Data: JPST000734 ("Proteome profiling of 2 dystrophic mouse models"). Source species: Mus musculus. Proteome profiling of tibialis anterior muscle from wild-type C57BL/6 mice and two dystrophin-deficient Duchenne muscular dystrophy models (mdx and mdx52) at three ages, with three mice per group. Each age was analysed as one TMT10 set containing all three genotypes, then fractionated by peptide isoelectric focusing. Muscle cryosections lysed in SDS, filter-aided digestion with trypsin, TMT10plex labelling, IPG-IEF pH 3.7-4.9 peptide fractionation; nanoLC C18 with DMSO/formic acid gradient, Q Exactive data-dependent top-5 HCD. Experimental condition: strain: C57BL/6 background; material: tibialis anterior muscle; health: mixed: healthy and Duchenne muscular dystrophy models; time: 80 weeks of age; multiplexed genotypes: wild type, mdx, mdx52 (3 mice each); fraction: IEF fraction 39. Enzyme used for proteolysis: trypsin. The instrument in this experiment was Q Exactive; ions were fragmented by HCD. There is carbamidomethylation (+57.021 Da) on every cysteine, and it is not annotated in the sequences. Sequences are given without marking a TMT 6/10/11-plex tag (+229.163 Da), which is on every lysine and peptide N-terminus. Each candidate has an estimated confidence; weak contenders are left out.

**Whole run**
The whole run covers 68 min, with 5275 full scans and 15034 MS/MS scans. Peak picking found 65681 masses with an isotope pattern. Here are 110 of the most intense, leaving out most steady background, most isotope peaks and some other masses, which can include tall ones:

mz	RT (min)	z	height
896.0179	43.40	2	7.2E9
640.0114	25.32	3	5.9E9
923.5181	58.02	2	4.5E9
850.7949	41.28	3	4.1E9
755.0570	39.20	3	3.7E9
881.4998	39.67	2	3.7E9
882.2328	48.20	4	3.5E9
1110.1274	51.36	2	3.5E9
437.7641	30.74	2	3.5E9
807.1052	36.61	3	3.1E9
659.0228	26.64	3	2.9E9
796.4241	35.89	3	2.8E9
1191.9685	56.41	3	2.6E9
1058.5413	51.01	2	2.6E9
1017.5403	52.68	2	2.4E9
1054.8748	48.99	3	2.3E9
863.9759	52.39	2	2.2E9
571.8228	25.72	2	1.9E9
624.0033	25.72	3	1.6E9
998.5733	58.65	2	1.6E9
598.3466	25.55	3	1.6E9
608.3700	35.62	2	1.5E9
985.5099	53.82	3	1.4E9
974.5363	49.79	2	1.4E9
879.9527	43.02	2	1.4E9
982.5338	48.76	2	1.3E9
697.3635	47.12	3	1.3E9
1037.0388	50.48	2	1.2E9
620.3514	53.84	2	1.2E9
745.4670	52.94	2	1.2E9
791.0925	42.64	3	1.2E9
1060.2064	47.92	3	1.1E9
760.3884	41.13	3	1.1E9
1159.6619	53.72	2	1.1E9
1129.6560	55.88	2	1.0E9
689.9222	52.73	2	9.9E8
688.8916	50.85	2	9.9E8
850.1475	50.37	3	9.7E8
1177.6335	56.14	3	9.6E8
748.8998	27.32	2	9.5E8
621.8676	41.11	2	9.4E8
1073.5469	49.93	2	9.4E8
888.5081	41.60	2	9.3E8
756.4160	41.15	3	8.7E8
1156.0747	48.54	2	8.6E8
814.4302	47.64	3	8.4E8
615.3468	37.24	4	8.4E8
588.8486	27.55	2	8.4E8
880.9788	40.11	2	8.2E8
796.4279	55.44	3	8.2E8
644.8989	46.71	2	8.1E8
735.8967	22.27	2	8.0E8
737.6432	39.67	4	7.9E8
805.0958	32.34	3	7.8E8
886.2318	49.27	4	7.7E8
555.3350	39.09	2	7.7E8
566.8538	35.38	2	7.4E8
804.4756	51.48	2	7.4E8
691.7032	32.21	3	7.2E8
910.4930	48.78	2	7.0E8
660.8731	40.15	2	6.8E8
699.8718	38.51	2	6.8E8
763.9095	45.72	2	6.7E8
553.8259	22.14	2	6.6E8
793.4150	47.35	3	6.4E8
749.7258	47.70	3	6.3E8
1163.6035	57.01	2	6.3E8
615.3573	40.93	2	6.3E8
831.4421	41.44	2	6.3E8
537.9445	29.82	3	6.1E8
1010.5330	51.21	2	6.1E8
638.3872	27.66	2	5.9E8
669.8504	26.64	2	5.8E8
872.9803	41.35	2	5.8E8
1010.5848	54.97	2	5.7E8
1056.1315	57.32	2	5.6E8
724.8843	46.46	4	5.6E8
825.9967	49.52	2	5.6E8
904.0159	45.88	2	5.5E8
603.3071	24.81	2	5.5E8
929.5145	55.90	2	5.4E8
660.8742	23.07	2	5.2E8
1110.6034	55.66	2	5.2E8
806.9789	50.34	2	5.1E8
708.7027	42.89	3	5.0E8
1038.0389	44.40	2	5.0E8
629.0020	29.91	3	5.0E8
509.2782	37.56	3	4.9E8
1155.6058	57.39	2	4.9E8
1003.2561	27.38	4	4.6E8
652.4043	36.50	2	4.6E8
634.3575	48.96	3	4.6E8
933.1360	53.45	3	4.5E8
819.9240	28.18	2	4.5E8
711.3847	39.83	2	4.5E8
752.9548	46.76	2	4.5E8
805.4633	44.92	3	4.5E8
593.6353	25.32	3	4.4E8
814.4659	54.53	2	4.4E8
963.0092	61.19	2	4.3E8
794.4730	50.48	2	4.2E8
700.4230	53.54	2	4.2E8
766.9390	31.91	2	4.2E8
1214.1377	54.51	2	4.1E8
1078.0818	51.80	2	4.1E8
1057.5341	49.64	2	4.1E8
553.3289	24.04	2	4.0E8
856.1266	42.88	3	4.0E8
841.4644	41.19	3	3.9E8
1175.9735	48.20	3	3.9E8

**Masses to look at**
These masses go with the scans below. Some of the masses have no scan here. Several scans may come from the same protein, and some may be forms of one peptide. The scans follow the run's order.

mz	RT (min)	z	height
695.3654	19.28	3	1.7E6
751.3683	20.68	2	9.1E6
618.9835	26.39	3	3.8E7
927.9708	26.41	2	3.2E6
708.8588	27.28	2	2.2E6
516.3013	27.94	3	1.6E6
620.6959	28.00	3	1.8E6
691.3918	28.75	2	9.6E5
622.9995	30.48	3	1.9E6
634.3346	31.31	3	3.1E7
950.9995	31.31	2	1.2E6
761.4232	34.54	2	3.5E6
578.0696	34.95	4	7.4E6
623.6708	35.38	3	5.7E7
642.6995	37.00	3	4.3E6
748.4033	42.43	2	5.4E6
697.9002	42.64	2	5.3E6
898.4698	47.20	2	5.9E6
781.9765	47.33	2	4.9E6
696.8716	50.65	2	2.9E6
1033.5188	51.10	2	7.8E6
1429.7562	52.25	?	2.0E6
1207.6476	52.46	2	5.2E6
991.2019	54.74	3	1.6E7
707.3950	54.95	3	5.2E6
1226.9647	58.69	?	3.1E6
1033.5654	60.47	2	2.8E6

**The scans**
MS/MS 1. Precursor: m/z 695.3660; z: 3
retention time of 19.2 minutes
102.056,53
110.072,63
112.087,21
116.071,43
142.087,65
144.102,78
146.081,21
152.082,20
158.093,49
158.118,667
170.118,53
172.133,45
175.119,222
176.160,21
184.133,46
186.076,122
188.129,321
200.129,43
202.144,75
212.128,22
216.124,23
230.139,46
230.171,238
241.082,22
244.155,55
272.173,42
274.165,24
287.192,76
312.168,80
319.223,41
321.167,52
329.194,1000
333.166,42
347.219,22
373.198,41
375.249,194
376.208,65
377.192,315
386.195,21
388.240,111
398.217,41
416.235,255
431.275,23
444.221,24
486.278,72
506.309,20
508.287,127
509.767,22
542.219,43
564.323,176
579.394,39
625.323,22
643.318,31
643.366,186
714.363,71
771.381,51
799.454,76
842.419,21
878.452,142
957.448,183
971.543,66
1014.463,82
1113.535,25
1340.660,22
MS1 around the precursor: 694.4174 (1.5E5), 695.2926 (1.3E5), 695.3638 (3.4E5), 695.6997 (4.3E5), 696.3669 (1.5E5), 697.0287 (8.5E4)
Identified fragments: imm(E) 102.056; imm(R-NH3) 112.087; y1-NH3+ 158.093; y1+ 175.119; intact tag 230.171; y2+ 272.173; b1+ 287.192; y3-NH3+ 312.168; y3+ 329.194; a2+ 388.240; b2+ 416.235; y4+ 444.221; y7++ 486.278; y9++ 564.323; internal P(ox)GKD 643.366; b6+ 714.363; b7+ 771.381; b8+ 842.419; b15++ 878.452; b9+ 957.448; y7+ 971.543; b10+ 1014.463; b11+ 1113.535
Call: GEP(ox)GGAGADGVP(ox)GKDGPR [0.70]
Source protein: Collagen alpha-1(III) chain (Col3a1, P08121), if the peptide is right

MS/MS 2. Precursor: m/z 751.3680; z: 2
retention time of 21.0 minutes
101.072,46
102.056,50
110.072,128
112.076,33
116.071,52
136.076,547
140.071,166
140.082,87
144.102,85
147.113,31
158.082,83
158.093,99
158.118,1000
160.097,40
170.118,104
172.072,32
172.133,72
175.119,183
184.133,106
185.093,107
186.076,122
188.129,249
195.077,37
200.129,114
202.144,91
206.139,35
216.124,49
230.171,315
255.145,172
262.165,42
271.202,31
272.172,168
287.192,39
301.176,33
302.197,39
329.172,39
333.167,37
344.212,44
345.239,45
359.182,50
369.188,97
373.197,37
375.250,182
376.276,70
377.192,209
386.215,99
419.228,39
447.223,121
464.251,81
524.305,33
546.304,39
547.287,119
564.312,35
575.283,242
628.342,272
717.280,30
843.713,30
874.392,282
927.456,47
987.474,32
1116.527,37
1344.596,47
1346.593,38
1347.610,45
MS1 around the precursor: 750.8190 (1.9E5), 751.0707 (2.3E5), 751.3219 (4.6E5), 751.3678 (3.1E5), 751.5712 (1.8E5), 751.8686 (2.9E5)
Identified fragments: imm(Q) 101.072; imm(E) 102.056; y1-NH3+ 158.093; y1+ 175.119; intact tag 230.171; y2-NH3+ 255.145; y2+ 272.172; b1+ 287.192; y3-NH3+ 369.188; y3+ 386.215; a2+ 419.228; b2+ 447.223; a3+ 547.287; b3+ 575.283; y5+ 628.342; b6+ 874.392; y8+ 927.456; b7+ 987.474; b8+ 1116.527
Call: GCQPSDIENPR [0.99]
Source protein: Integrin beta-1 (Itgb1, P09055)

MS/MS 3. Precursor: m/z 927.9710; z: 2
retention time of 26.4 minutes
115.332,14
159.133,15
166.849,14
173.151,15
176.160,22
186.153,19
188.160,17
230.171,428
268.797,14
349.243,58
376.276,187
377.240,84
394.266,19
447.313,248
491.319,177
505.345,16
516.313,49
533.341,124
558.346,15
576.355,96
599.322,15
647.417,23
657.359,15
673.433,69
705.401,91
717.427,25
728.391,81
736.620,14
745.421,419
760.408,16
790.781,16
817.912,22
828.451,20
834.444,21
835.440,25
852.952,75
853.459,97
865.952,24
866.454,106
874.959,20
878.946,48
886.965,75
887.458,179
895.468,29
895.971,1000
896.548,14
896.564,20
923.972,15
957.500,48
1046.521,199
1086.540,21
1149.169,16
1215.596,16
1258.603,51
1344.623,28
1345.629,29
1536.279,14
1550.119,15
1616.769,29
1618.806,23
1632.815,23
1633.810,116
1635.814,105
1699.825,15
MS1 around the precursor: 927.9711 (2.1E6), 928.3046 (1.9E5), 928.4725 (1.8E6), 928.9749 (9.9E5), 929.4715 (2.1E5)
Identified fragments: intact tag 230.171; a1+ 349.243; y1+ 376.276; b1+ 377.240; y2+ 447.313; a2+ 505.345; b2-NH3+ 516.313; b2+ 533.341; y3-H2O+ 558.346; y3+ 576.355; y4+ 705.401; a4+ 717.427; b4-NH3+ 728.391; b4+ 745.421; y5+ 834.444; parent-CH4SO++ 895.971; b6-CH4SO+ 957.500; y7-CH4SO+ 1046.521; b7-CH4SO+ 1086.540; y9-CH4SO+ 1258.603; b9-CH4SO+ 1344.623; b9-CH4SO+ M+1 1345.629
Call: FRPDM(ox)EEEEAK [0.99]
Source protein: Proteasome subunit beta type-7 (Psmb7, P70195)

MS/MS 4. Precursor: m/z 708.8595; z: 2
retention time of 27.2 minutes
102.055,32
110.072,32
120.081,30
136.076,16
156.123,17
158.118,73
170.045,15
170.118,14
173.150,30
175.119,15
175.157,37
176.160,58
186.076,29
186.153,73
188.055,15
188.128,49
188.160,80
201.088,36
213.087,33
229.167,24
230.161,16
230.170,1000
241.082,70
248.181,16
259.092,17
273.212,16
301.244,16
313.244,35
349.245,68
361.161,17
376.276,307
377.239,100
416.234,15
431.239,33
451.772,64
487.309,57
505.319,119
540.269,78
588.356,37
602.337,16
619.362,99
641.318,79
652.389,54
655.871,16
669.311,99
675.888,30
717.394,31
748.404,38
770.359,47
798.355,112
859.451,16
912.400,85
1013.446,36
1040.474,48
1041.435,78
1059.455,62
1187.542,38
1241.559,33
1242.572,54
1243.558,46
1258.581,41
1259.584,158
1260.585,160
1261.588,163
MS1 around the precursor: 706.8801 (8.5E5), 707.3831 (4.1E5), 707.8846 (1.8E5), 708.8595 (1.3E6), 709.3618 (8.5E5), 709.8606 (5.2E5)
Identified fragments: imm(E) 102.055; imm(F) 120.081; intact tag 230.170; a1+ 349.245; y1+ 376.276; b1+ 377.239; y2-H2O+ 487.309; y2+ 505.319; b2+ 540.269; y3-NH3+ 602.337; y3+ 619.362; a3+ 641.318; b3+ 669.311; y4+ 748.404; a4+ 770.359; b4+ 798.355; b5+ 912.400; a6+ 1013.446; y6+ 1040.474; b6+ 1041.435
Call: FM(diox)EENEK [0.90]
Source protein: B-cell receptor-associated protein 29 (Bcap29, Q61334)

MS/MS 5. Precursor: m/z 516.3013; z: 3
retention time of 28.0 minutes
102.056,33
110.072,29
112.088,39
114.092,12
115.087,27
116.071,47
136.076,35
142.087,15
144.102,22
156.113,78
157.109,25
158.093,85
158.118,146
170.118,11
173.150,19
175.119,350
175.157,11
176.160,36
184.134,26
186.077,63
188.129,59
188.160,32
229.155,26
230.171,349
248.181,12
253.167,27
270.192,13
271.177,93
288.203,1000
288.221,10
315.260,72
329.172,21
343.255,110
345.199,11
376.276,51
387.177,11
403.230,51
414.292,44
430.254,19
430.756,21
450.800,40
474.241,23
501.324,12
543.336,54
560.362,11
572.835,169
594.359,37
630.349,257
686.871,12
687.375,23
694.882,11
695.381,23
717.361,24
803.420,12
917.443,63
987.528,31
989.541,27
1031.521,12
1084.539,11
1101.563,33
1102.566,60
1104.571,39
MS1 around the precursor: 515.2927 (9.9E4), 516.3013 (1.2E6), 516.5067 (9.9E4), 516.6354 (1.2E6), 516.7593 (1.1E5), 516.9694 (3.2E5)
Identified fragments: imm(E) 102.056; imm(R-NH3) 112.088; y1-H2O+ 157.109; y1-NH3+ 158.093; y1+ 175.119; intact tag 230.171; y2-H2O+ 270.192; y2-NH3+ 271.177; y2+ 288.203; a1+ 315.260; b1+ 343.255; y3+ 403.230; b2+ 414.292; b4++ 450.800; b3+ 543.336; b6++ 572.835; b7++ 630.349; internal KEDD 717.361; y6-NH3+ 987.528
Call: IAEKEDDLR [0.99]
Source protein: Golgin subfamily A member 4 (Golga4, Q91VW5)

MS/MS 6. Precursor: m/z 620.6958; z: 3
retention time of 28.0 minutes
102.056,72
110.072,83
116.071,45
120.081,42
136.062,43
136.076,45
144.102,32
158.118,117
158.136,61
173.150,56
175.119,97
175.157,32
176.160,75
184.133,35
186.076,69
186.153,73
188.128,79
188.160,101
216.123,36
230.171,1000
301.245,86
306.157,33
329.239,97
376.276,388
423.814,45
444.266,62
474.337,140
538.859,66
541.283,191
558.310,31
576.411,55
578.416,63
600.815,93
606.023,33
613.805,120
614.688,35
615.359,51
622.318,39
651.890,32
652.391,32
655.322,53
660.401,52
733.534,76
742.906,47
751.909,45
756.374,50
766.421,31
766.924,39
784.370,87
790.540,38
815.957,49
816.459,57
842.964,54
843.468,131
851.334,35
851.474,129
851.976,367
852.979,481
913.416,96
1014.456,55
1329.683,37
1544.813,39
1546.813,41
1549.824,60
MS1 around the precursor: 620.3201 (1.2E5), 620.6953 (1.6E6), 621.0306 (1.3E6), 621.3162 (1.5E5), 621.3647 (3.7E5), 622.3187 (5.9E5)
Identified fragments: imm(E) 102.056; intact tag 230.171; a1+ 301.245; b1+ 329.239; y1+ 376.276; y3++ 423.814; b2+ 444.266; y4++ 474.337; y5++ 538.859; b3+ 541.283; parent-H2O+++ 614.688; y7-NH3++ 651.890; y7-NH3++ M+1 652.391; b4+ 655.322; y7++ 660.401; y2+ 733.534; b9++ 742.906; a5+ 756.374; y9++ 766.421; y9++ M+1 766.924; b5+ 784.370; b6+ 913.416; b7+ 1014.456
Call: VDD(-h2o)NEETIKK [0.90]
Source protein: Adenylate kinase isoenzyme 1 (Ak1, Q9R0Y5)

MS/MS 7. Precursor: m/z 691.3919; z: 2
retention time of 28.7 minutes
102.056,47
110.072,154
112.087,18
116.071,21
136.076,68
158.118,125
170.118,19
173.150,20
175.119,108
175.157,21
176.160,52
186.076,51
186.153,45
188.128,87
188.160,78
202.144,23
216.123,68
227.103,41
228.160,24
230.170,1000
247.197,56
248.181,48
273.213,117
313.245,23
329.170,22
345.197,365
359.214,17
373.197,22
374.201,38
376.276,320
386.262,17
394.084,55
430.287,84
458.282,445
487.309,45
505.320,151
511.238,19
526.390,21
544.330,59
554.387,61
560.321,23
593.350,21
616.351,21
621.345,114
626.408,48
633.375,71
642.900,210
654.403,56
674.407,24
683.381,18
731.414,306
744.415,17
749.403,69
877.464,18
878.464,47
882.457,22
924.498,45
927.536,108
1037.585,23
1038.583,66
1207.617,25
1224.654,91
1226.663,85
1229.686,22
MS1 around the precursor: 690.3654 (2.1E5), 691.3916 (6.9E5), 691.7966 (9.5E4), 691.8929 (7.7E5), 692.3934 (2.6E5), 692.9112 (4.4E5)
Identified fragments: imm(E) 102.056; imm(Y) 136.076; intact tag 230.170; b1+ 345.197; y1+ 376.276; a2+ 430.287; b2+ 458.282; y2-H2O+ 487.309; y2+ 505.320; a3+ 593.350; y3-NH3+ 616.351; b3+ 621.345; y3+ 633.375; y4-NH3+ 744.415; b4+ 749.403; b5+ 877.464; y5+ 924.498; y6+ 1037.585
Call: DLYQQEK [0.99]
Source protein: Calcium-transporting ATPase type 2C member 1 (Atp2c1, Q80XR2)

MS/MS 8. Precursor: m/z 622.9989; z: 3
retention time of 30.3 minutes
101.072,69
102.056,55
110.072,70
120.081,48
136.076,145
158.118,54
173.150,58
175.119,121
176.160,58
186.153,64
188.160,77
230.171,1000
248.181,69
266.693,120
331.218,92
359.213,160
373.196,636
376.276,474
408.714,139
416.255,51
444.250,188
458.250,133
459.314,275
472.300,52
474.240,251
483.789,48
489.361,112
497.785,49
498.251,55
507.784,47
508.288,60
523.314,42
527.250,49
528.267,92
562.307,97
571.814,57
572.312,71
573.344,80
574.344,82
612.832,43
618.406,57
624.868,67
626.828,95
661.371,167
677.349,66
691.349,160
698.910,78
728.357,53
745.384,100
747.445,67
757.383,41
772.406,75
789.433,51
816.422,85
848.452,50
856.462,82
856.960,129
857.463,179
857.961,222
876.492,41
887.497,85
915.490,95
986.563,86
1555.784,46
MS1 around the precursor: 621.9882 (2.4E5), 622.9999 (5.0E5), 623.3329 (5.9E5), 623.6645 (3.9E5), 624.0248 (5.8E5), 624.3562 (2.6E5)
Identified fragments: imm(Q) 101.072; imm(F) 120.081; intact tag 230.171; b4++ 373.196; y1+ 376.276; b5++ 408.714; b6++ 458.250; y2-CH4SO+ 459.314; b7++ 507.784; b7++ M+1 508.288; y2+ 523.314; b8++ 571.814; b8++ M+1 572.312; y3-CH4SO+ 574.344; y4-CH4SO+ 661.371; b4-NH3+ 728.357; b4+ 745.384; y5-CH4SO+ 789.433; b5+ 816.422; a6+ 887.497; b6+ 915.490
Call: RFD(-h2o)DAVVQSDM(ox)K [0.45] or RFDD(-h2o)AVVQSDM(ox)K [0.45]
The peaks do not settle the modification site.
Source protein: Heat shock cognate 71 kDa protein (Hspa8, P63017)

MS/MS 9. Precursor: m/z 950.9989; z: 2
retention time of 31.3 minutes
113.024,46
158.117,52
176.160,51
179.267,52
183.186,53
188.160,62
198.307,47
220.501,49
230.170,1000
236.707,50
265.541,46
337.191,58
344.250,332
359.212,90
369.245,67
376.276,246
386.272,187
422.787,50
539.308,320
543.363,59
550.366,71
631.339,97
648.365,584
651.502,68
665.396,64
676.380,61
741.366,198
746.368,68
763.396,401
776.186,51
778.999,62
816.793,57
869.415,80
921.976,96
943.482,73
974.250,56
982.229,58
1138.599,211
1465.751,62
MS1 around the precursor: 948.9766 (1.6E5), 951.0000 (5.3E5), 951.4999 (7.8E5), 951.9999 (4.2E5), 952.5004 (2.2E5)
Identified fragments: intact tag 230.170; y1+ 376.276; b1+ 386.272; y2+ 539.308; b3-NH3+ 631.339; b3+ 648.365; y4+ 741.366; b4-NH3+ 746.368; b4+ 763.396; y8+ 1138.599
Call: RFDDAVVQSDM(diox)K [0.90]
Source protein: Heat shock cognate 71 kDa protein (Hspa8, P63017)

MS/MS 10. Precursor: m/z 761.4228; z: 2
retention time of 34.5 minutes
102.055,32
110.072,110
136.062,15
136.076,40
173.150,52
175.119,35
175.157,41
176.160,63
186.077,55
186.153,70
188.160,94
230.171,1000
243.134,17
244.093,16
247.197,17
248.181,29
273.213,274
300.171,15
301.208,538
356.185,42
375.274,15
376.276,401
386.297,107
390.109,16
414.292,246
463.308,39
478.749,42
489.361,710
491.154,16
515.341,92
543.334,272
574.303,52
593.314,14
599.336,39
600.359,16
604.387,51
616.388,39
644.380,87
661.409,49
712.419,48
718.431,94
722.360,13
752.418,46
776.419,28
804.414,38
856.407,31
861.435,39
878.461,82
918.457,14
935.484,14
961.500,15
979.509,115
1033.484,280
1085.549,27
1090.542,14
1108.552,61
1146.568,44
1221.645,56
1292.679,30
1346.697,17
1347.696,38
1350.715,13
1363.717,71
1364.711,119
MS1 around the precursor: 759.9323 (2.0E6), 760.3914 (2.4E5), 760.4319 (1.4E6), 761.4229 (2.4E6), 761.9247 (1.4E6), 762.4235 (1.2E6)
Identified fragments: imm(E) 102.055; intact tag 230.171; internal LE 243.134; a1+ 273.213; b1+ 301.208; y1+ 376.276; a2+ 386.297; internal CGGD 390.109; b2+ 414.292; y2+ 489.361; a3+ 515.341; b3+ 543.334; y3+ 604.387; a4+ 616.388; b4+ 644.380; y4+ 661.409; y5+ 718.431; parent-H2O++ 752.418; a5+ 776.419; b5+ 804.414; b6+ 861.435; y6+ 878.461; b7+ 918.457; y7-H2O+ 961.500; y7+ 979.509; b8+ 1033.484; y8-H2O+ 1090.542; y8+ 1108.552; b9+ 1146.568; y9+ 1221.645
Call: ALETCGGDLK [0.99]
Source protein: Elongation factor Ts, mitochondrial (Tsfm, Q9CZR8)

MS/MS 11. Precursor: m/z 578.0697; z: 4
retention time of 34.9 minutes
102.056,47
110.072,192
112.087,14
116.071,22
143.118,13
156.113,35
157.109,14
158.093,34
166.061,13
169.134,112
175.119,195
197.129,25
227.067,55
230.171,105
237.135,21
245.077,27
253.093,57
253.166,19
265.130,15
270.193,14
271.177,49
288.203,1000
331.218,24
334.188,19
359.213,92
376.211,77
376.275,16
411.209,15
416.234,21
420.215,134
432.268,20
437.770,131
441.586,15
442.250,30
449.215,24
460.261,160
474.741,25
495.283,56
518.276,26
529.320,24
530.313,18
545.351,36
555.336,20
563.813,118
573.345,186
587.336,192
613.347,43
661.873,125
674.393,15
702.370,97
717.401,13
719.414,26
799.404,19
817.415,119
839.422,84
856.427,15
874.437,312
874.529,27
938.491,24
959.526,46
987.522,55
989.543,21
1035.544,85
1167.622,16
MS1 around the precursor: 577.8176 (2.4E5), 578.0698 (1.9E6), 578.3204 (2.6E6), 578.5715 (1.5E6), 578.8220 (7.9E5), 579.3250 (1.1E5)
Identified fragments: imm(E) 102.056; imm(H) 110.072; imm(R-NH3) 112.087; y1-H2O+ 157.109; y1-NH3+ 158.093; internal PV-CO 169.134; y1+ 175.119; internal PV 197.129; internal ED-H2O 227.067; intact tag 230.171; internal VH 237.135; internal ED 245.077; internal HD 253.093; y2-H2O+ 270.193; y2-NH3+ 271.177; y2+ 288.203; a1+ 331.218; internal PVH 334.188; b1+ 359.213; y8+++ 376.211; a2+ 432.268; y6++ 437.770; y10+++ 441.586; b2-H2O+ 442.250; internal PVHD 449.215; b2+ 460.261; y7++ 495.283; internal DGK 530.313; a3+ 545.351; b3-H2O+ 555.336; y8++ 563.813; b3+ 573.345; internal DGKG 587.336; y9++ 613.347; y10++ 661.873; b5-H2O+ 799.404; b5+ 817.415; b6-H2O+ 856.427; b6+ 874.437; y6+ 874.529; a7+ 959.526; b7+ 987.522
Call: ETLEDGLPVHDGKGDIR [0.98]
Source protein: Heme oxygenase 2 (Hmox2, O70252)

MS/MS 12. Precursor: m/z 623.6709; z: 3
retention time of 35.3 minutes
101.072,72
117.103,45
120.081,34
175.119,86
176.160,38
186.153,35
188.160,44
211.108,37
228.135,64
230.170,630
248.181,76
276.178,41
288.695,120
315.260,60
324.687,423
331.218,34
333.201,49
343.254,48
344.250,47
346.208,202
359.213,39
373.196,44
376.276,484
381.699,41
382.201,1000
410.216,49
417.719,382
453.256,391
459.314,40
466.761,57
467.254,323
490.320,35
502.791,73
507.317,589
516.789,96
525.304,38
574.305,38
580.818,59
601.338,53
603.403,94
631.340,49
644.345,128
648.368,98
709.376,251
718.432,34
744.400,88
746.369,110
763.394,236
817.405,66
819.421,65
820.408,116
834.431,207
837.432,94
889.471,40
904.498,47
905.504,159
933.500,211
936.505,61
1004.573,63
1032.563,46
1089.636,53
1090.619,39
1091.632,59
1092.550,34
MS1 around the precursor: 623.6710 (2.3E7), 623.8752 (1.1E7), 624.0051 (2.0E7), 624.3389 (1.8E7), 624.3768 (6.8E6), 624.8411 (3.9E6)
Compared with scan 9, the neutral mass is about 31.99 Da lighter. Shared peaks include that scan's b3+, b4+ and y1+. Shifted by that mass: scan 9's y2+ to 507.317, y4+ to 709.376.
Identified fragments: imm(Q) 101.072; imm(F) 120.081; internal VQ 228.135; intact tag 230.170; b3++ 324.687; b4-H2O++ 373.196; y1+ 376.276; b4++ 382.201; y5-H2O++ 410.216; b5++ 417.719; b6++ 467.254; y2+ 507.317; b7++ 516.789; b8++ 580.818; b3-NH3+ 631.340; b3+ 648.368; y4+ 709.376; b4-NH3+ 746.369; b4+ 763.394; b5-NH3+ 817.405; y5-H2O+ 819.421; y5-NH3+ 820.408; b5+ 834.431; y5+ 837.432; a6+ 905.504; b6+ 933.500; y6+ 936.505; a7+ 1004.573; b7+ 1032.563
Call: RFDDAVVQSDMK [0.99]
Source protein: Heat shock cognate 71 kDa protein (Hspa8, P63017)

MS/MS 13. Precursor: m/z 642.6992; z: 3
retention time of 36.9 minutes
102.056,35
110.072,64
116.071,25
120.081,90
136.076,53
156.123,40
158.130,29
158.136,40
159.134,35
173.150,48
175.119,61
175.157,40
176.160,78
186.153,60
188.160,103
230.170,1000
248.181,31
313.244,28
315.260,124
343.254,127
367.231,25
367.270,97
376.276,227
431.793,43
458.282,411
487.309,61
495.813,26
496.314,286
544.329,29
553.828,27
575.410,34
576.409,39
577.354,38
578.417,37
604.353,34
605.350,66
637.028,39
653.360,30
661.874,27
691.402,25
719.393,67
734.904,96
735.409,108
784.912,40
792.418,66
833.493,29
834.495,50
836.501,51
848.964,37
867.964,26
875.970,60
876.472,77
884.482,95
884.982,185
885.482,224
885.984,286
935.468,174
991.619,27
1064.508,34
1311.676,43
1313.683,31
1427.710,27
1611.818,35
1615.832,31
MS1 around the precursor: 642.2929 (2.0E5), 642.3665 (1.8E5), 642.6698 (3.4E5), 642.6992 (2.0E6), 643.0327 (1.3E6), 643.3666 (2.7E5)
Identified fragments: imm(E) 102.056; imm(F) 120.081; intact tag 230.170; a1+ 315.260; b1+ 343.254; y2++ 367.270; y1+ 376.276; y3++ 431.793; b2+ 458.282; y4-H2O++ 487.309; y4++ 496.314; y5++ 553.828; a3+ 577.354; y6++ 604.353; b3+ 605.350; parent-NH3+++ 637.028; a4+ 691.402; b4+ 719.393; y8++ 734.904; y8++ M+1 735.409; y9++ 792.418; b6+ 935.468; y4+ 991.619; b7+ 1064.508
Call: LDFNTDEEKK [0.99]
Source protein: Exosome RNA helicase MTR4 (Mtrex, Q9CZU3)

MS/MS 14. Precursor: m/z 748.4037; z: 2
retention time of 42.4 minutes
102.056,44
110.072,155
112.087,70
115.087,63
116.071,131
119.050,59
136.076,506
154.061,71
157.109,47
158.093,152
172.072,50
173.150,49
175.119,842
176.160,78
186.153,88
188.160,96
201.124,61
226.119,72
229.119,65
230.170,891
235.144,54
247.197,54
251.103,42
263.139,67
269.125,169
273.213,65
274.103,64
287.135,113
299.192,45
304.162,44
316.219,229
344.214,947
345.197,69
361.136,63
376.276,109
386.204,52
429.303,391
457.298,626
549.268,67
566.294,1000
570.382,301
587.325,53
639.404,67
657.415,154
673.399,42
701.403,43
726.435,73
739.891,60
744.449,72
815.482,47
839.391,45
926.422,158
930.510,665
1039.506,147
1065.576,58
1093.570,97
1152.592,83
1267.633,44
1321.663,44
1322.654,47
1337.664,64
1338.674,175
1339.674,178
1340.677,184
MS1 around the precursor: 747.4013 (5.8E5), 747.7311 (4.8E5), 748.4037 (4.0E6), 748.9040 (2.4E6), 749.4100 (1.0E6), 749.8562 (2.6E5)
Identified fragments: imm(E) 102.056; imm(R-NH3) 112.087; imm(Y) 136.076; y1-H2O+ 157.109; y1-NH3+ 158.093; y1+ 175.119; internal LS 201.124; internal VE 229.119; intact tag 230.170; internal YV-CO 235.144; internal YV 263.139; internal SAD 274.103; y2-NH3+ 287.135; y2+ 304.162; a1+ 316.219; b1+ 344.214; internal SSAD 361.136; y3-NH3+ 386.204; a2+ 429.303; b2+ 457.298; y4-NH3+ 549.268; y4+ 566.294; b3+ 570.382; b4-H2O+ 639.404; b4+ 657.415; b5-H2O+ 726.435; parent-NH3++ 739.891; b5+ 744.449; b6+ 815.482; y7+ 839.391; y8+ 926.422; b7+ 930.510; y9+ 1039.506; a8+ 1065.576; b8+ 1093.570; y10+ 1152.592
Call: NILSSADYVER [0.99]
Source protein: Syntaxin-4 (Stx4, P70452)

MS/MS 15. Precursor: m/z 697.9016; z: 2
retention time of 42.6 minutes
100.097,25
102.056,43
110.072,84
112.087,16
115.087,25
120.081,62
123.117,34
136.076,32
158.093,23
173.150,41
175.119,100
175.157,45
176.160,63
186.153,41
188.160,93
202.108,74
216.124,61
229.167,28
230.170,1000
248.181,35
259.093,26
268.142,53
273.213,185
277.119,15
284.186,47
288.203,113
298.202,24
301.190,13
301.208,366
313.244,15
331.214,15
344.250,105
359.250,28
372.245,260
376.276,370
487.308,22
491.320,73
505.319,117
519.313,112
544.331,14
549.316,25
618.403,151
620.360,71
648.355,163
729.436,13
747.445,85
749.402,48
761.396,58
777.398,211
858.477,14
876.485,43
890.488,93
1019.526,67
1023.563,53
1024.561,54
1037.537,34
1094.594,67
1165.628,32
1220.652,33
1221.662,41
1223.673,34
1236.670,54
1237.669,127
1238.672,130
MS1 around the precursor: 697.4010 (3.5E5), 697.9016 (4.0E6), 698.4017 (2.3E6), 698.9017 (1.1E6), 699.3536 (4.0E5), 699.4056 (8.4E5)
Identified fragments: imm(E) 102.056; imm(F) 120.081; intact tag 230.170; internal EE 259.093; a1+ 273.213; internal FE 277.119; b1+ 301.208; a2+ 344.250; y1-NH3+ 359.250; b2+ 372.245; y1+ 376.276; y2-H2O+ 487.308; a3+ 491.320; y2+ 505.319; b3+ 519.313; y3+ 618.403; a4+ 620.360; b4+ 648.355; y4-H2O+ 729.436; y4+ 747.445; a5+ 749.402; b5+ 777.398; y5-H2O+ 858.477; y5+ 876.485; b6+ 890.488; b7+ 1019.526; y6+ 1023.563; y6+ M+1 1024.561; y7+ 1094.594
Call: AAFEELEK [0.99]
Source protein: Golgin subfamily A member 4 (Golga4, Q91VW5)

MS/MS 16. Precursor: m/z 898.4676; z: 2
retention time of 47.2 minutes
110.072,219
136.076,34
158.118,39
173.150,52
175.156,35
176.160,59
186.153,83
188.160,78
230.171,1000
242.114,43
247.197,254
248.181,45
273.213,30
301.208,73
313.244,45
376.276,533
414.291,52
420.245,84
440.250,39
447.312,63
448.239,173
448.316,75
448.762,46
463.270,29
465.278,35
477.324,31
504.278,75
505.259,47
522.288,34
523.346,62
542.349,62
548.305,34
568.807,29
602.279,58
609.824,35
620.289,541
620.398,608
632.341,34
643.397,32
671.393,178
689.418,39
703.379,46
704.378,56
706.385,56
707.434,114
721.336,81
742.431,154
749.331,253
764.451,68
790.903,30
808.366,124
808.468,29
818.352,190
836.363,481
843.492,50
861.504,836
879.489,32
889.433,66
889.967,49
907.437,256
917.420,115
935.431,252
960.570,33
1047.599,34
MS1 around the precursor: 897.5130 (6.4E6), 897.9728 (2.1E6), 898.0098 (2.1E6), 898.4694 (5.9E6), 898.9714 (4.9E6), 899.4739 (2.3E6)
Identified fragments: intact tag 230.171; a1+ 273.213; b1+ 301.208; a2+ 420.245; b2+ 448.239; b3+ 505.259; b4-H2O+ 602.279; b4+ 620.289; b5+ 721.336; parent-NH3++ 889.967
Call: AM(ox)GDTEIKDGER [0.90]
Source protein: Coatomer subunit beta' (Copb2, O55029)

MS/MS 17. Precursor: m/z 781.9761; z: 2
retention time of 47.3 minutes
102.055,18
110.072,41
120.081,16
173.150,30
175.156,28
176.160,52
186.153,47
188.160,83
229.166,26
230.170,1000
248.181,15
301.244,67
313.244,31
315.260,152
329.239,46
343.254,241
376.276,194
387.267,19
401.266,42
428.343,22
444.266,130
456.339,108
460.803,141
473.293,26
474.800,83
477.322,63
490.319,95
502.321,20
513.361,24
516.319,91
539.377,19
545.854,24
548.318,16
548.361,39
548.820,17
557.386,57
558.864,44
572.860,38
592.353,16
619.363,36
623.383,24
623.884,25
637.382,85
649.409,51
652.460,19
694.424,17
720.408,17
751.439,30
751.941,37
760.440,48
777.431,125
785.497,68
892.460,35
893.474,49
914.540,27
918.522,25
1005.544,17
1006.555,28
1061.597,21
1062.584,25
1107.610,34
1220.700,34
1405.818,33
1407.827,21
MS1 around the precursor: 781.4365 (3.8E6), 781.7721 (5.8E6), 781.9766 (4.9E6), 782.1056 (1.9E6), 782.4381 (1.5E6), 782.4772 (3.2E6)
Identified fragments: imm(E) 102.055; intact tag 230.170; a1+ 315.260; b1+ 343.254; y1+ 376.276; a2+ 428.343; b2+ 456.339; y2+ 477.322; b3-H2O+ 539.377; y3+ 548.361; b3+ 557.386; y4+ 649.409; b4-H2O+ 652.460; y5-H2O+ 760.440; b5+ 785.497; y6+ 893.474; b6+ 914.540; y7+ 1006.555; y8+ 1107.610; y9+ 1220.700
Call: IITLDETATK [0.99]
Source protein: Spectrin alpha chain, erythrocytic 1 (Spta1, P08032)
Likely also present: VDKFM(ox)IELDGTENK, charge 3, m/z 781.44; its peaks: b2+ 444.266; y2+ 490.319; y3+ 619.363; y4+ 720.408; y5+ 777.431; y6+ 892.460; y7+ 1005.544

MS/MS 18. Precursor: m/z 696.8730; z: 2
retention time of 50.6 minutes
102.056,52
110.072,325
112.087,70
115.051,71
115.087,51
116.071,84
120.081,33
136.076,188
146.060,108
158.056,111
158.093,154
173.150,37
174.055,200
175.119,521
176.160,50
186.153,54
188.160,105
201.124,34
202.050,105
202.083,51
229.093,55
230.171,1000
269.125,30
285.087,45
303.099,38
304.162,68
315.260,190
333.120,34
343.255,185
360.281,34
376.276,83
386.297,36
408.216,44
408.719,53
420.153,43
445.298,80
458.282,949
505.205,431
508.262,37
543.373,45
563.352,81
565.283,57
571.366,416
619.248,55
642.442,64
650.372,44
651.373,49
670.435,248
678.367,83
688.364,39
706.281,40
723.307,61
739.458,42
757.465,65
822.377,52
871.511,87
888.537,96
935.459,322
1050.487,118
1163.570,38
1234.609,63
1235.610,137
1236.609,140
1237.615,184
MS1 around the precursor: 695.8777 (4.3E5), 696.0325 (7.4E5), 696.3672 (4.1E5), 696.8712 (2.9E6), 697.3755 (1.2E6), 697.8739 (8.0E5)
Identified fragments: imm(E) 102.056; imm(R-NH3) 112.087; y1-NH3+ 158.093; y1+ 175.119; internal SN 202.083; intact tag 230.171; y2+ 304.162; a1+ 315.260; internal NW(diox) 333.120; b1+ 343.255; internal SNW(diox) 420.153; b2+ 458.282; y3-NH3+ 505.205; a3+ 543.373; b3+ 571.366; y4-NH3+ 619.248; a4+ 642.442; b4+ 670.435; parent-NH3++ 688.364; y5-NH3+ 706.281; y5+ 723.307; b5-H2O+ 739.458; b5+ 757.465; y6+ 822.377; b6+ 871.511; y7+ 935.459; y8+ 1050.487
Call: LDLVSNW(diox)ER [0.90]
Source protein: Spectrin alpha chain, erythrocytic 1 (Spta1, P08032)

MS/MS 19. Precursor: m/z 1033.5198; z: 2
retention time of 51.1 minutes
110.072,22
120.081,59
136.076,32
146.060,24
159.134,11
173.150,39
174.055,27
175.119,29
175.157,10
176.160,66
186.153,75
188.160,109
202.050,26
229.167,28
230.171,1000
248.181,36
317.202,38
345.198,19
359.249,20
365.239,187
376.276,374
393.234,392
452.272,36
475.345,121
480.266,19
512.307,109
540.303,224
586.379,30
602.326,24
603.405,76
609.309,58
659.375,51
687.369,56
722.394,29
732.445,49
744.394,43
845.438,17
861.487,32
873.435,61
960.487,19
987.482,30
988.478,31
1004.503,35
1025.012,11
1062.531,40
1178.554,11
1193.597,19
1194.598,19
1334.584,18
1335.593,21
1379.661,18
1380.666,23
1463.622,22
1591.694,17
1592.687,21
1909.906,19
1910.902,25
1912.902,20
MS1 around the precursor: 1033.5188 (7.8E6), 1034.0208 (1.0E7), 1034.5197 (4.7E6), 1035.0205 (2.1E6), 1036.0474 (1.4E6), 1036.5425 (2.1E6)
Identified fragments: imm(F) 120.081; imm(Y) 136.076; intact tag 230.171; y1-NH3+ 359.249; a1+ 365.239; y1+ 376.276; b1+ 393.234; y2+ 475.345; a2+ 512.307; b2+ 540.303; y3-NH3+ 586.379; y3+ 603.405; a3+ 659.375; b3+ 687.369; y4+ 732.445; b4+ 744.394; a5+ 845.438; y5+ 861.487; b5+ 873.435; b6+ 987.482; b6+ M+1 988.478; parent-NH3++ 1025.012; y6-NH3+ 1062.531; y7+ 1193.597; y7+ M+1 1194.598; b8+ 1334.584; b8+ M+1 1335.593; y9+ 1379.661; y9+ M+1 1380.666; b9+ 1463.622; b10+ 1591.694; b10+ M+1 1592.687
Call: YFFGENW(diox)EEQVK [0.90]
Source protein: Heme oxygenase 2 (Hmox2, O70252)

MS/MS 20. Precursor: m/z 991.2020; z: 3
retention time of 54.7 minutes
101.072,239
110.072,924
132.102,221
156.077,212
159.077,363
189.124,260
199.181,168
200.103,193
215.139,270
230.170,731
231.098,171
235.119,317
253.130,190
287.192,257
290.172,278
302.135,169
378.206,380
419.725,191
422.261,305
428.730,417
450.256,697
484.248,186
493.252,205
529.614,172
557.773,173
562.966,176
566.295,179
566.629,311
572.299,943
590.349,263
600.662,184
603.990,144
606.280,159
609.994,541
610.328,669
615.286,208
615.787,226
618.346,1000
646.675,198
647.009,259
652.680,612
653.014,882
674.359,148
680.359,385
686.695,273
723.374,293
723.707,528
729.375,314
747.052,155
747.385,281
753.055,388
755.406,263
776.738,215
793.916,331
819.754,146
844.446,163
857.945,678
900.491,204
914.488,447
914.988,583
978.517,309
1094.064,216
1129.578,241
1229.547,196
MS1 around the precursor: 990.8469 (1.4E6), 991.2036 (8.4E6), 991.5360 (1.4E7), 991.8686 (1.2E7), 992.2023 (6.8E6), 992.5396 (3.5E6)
Identified fragments: imm(Q) 101.072; imm(H) 110.072; y1+ 132.102; y2+ 189.124; intact tag 230.170; b1+ 287.192; y3+ 290.172; internal TEA 302.135; b5++ 378.206; b6-H2O++ 419.725; a2+ 422.261; b6++ 428.730; b2+ 450.256; b7-H2O++ 484.248; b7++ 493.252; b8++ 557.773; a4+ 590.349; b9-H2O++ 606.280; b9++ 615.286; b9++ M+1 615.787; b4+ 618.346; b5+ 755.406; b10++ 793.916; b11++ 857.945; b12++ 914.488; b12++ M+1 914.988; b13++ 978.517
Call: GYPAHTEEDKQIQTEAAQLLTGL [0.99]
Source protein: Regulator of microtubule dynamics protein 1 (Rmdn1, Q9DCV4)

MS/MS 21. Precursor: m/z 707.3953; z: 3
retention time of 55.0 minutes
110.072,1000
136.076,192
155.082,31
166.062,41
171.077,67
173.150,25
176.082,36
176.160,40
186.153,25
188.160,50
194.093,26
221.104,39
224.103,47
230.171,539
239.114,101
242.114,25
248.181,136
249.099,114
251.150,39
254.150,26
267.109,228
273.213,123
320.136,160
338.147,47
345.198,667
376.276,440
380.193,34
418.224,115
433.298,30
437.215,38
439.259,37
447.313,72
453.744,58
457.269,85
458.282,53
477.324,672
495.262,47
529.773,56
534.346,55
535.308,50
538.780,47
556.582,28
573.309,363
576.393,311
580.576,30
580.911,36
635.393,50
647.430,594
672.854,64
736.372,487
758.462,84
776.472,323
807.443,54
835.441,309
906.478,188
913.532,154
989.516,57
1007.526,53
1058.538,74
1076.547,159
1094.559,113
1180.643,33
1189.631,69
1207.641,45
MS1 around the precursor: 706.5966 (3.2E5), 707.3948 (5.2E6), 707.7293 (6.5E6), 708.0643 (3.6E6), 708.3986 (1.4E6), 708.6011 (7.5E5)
Identified fragments: imm(H) 110.072; imm(Y) 136.076; intact tag 230.171; internal HE-CO 239.114; internal HE-H2O 249.099; internal IH 251.150; internal HE 267.109; internal HEA-H2O 320.136; internal HEA 338.147; b1+ 345.198; y1+ 376.276; internal IHE 380.193; internal HEAV 437.215; y6++ 457.269; b2+ 458.282; y2+ 477.324; b3+ 573.309; y3+ 576.393; y4+ 647.430; b10++ 672.854; b4+ 736.372; y5-H2O+ 758.462; y5+ 776.472; a5+ 807.443; b5+ 835.441; b6+ 906.478; y6+ 913.532; b7-H2O+ 989.516; b7+ 1007.526; b8-H2O+ 1076.547; b8+ 1094.559; b9-H2O+ 1189.631; b9+ 1207.641
Call: N(deam)LDYVATSIHEAVTK [0.99]
Source protein: Aspartate aminotransferase, cytoplasmic (Got1, P05201)

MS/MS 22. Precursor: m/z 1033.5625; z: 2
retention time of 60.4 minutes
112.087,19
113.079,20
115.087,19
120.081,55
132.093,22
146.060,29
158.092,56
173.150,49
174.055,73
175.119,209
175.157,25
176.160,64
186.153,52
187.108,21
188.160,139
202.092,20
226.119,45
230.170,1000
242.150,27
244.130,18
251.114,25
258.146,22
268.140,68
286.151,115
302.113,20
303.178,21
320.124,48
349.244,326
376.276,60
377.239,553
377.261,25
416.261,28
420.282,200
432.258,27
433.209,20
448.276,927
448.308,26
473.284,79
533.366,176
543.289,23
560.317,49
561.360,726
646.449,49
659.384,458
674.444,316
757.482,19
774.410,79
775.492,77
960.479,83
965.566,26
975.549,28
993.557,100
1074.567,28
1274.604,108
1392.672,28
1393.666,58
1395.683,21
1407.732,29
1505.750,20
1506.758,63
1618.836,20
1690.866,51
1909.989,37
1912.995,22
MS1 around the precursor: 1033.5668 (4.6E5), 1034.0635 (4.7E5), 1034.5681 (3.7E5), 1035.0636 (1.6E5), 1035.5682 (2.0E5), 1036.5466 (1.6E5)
Identified fragments: imm(R-NH3) 112.087; imm(F) 120.081; y1-NH3+ 158.092; y1+ 175.119; internal VS 187.108; internal VSG-H2O 226.119; intact tag 230.170; internal LQ 242.150; internal VSG 244.130; internal SGL 258.146; y2-NH3+ 286.151; internal TW(diox)-H2O 302.113; y2+ 303.178; internal TW(diox) 320.124; a1+ 349.244; b1+ 377.239; y3+ 416.261; a2+ 420.282; internal ITW(diox) 433.209; b2+ 448.276; y4+ 473.284; a3+ 533.366; y5-NH3+ 543.289; y5+ 560.317; b3+ 561.360; a4+ 646.449; y6+ 659.384; b4+ 674.444; b5-H2O+ 757.482; y7+ 774.410; b5+ 775.492; y9+ 960.479; a6+ 965.566; b6-H2O+ 975.549; b6+ 993.557; y11-NH3+ 1274.604; y12+ 1392.672; b10+ 1407.732; y13+ 1505.750; y14+ 1618.836
Call: FALITW(diox)IGEDVSGLQR [0.90]
Source protein: Coactosin-like protein (Cotl1, Q9CQI6)

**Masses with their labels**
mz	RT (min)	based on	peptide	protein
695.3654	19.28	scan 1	GEP(ox)GGAGADGVP(ox)GKDGPR (uncertain)	Col3a1, if the peptide is right
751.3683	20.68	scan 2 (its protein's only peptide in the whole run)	GCQPSDIENPR	Itgb1 (rests on one peptide)
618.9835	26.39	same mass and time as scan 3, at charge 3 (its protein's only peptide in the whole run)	FRPDM(ox)EEEEAK	Psmb7 (rests on one peptide)
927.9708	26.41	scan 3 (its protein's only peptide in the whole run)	FRPDM(ox)EEEEAK	Psmb7 (rests on one peptide)
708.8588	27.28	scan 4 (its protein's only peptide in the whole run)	FM(diox)EENEK	Bcap29 (rests on one peptide)
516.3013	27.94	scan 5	IAEKEDDLR	Golga4
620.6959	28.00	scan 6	VDD(-h2o)NEETIKK	Ak1
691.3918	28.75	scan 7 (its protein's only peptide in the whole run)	DLYQQEK	Atp2c1 (rests on one peptide)
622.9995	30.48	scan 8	RFD(-h2o)DAVVQSDM(ox)K (site uncertain)	Hspa8
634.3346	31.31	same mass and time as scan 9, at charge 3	RFDDAVVQSDM(diox)K	Hspa8
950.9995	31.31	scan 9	RFDDAVVQSDM(diox)K	Hspa8
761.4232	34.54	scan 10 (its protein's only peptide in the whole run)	ALETCGGDLK	Tsfm (rests on one peptide)
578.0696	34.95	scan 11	ETLEDGLPVHDGKGDIR	Hmox2
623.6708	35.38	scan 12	RFDDAVVQSDMK	Hspa8
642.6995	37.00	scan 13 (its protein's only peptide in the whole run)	LDFNTDEEKK	Mtrex (rests on one peptide)
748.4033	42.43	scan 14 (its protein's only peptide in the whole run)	NILSSADYVER	Stx4 (rests on one peptide)
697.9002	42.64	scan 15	AAFEELEK	Golga4
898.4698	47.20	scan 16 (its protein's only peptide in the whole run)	AM(ox)GDTEIKDGER	Copb2 (rests on one peptide)
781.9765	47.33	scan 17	IITLDETATK	Spta1
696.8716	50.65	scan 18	LDLVSNW(diox)ER	Spta1
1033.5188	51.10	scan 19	YFFGENW(diox)EEQVK	Hmox2
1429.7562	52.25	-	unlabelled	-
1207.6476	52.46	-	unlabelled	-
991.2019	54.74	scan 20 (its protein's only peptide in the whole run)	GYPAHTEEDKQIQTEAAQLLTGL	Rmdn1 (rests on one peptide)
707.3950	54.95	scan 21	N(deam)LDYVATSIHEAVTK	Got1
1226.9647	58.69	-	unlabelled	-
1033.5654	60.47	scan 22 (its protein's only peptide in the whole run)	FALITW(diox)IGEDVSGLQR	Cotl1 (rests on one peptide)

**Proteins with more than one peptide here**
- Scans 5 and 15: 2 peptides of Golgin subfamily A member 4 (Golga4, Q91VW5). These scans cover residues 431-438 and 2056-2064 of its 2238 residues.
- Scans 11 and 19: 2 peptides of Heme oxygenase 2 (Hmox2, O70252). These scans cover residues 114-125 and 246-262 of its 315 residues.
- Scans 17 and 18: 2 peptides of Spectrin alpha chain, erythrocytic 1 (Spta1, P08032). These scans cover residues 344-352 and 530-539 of its 2415 residues.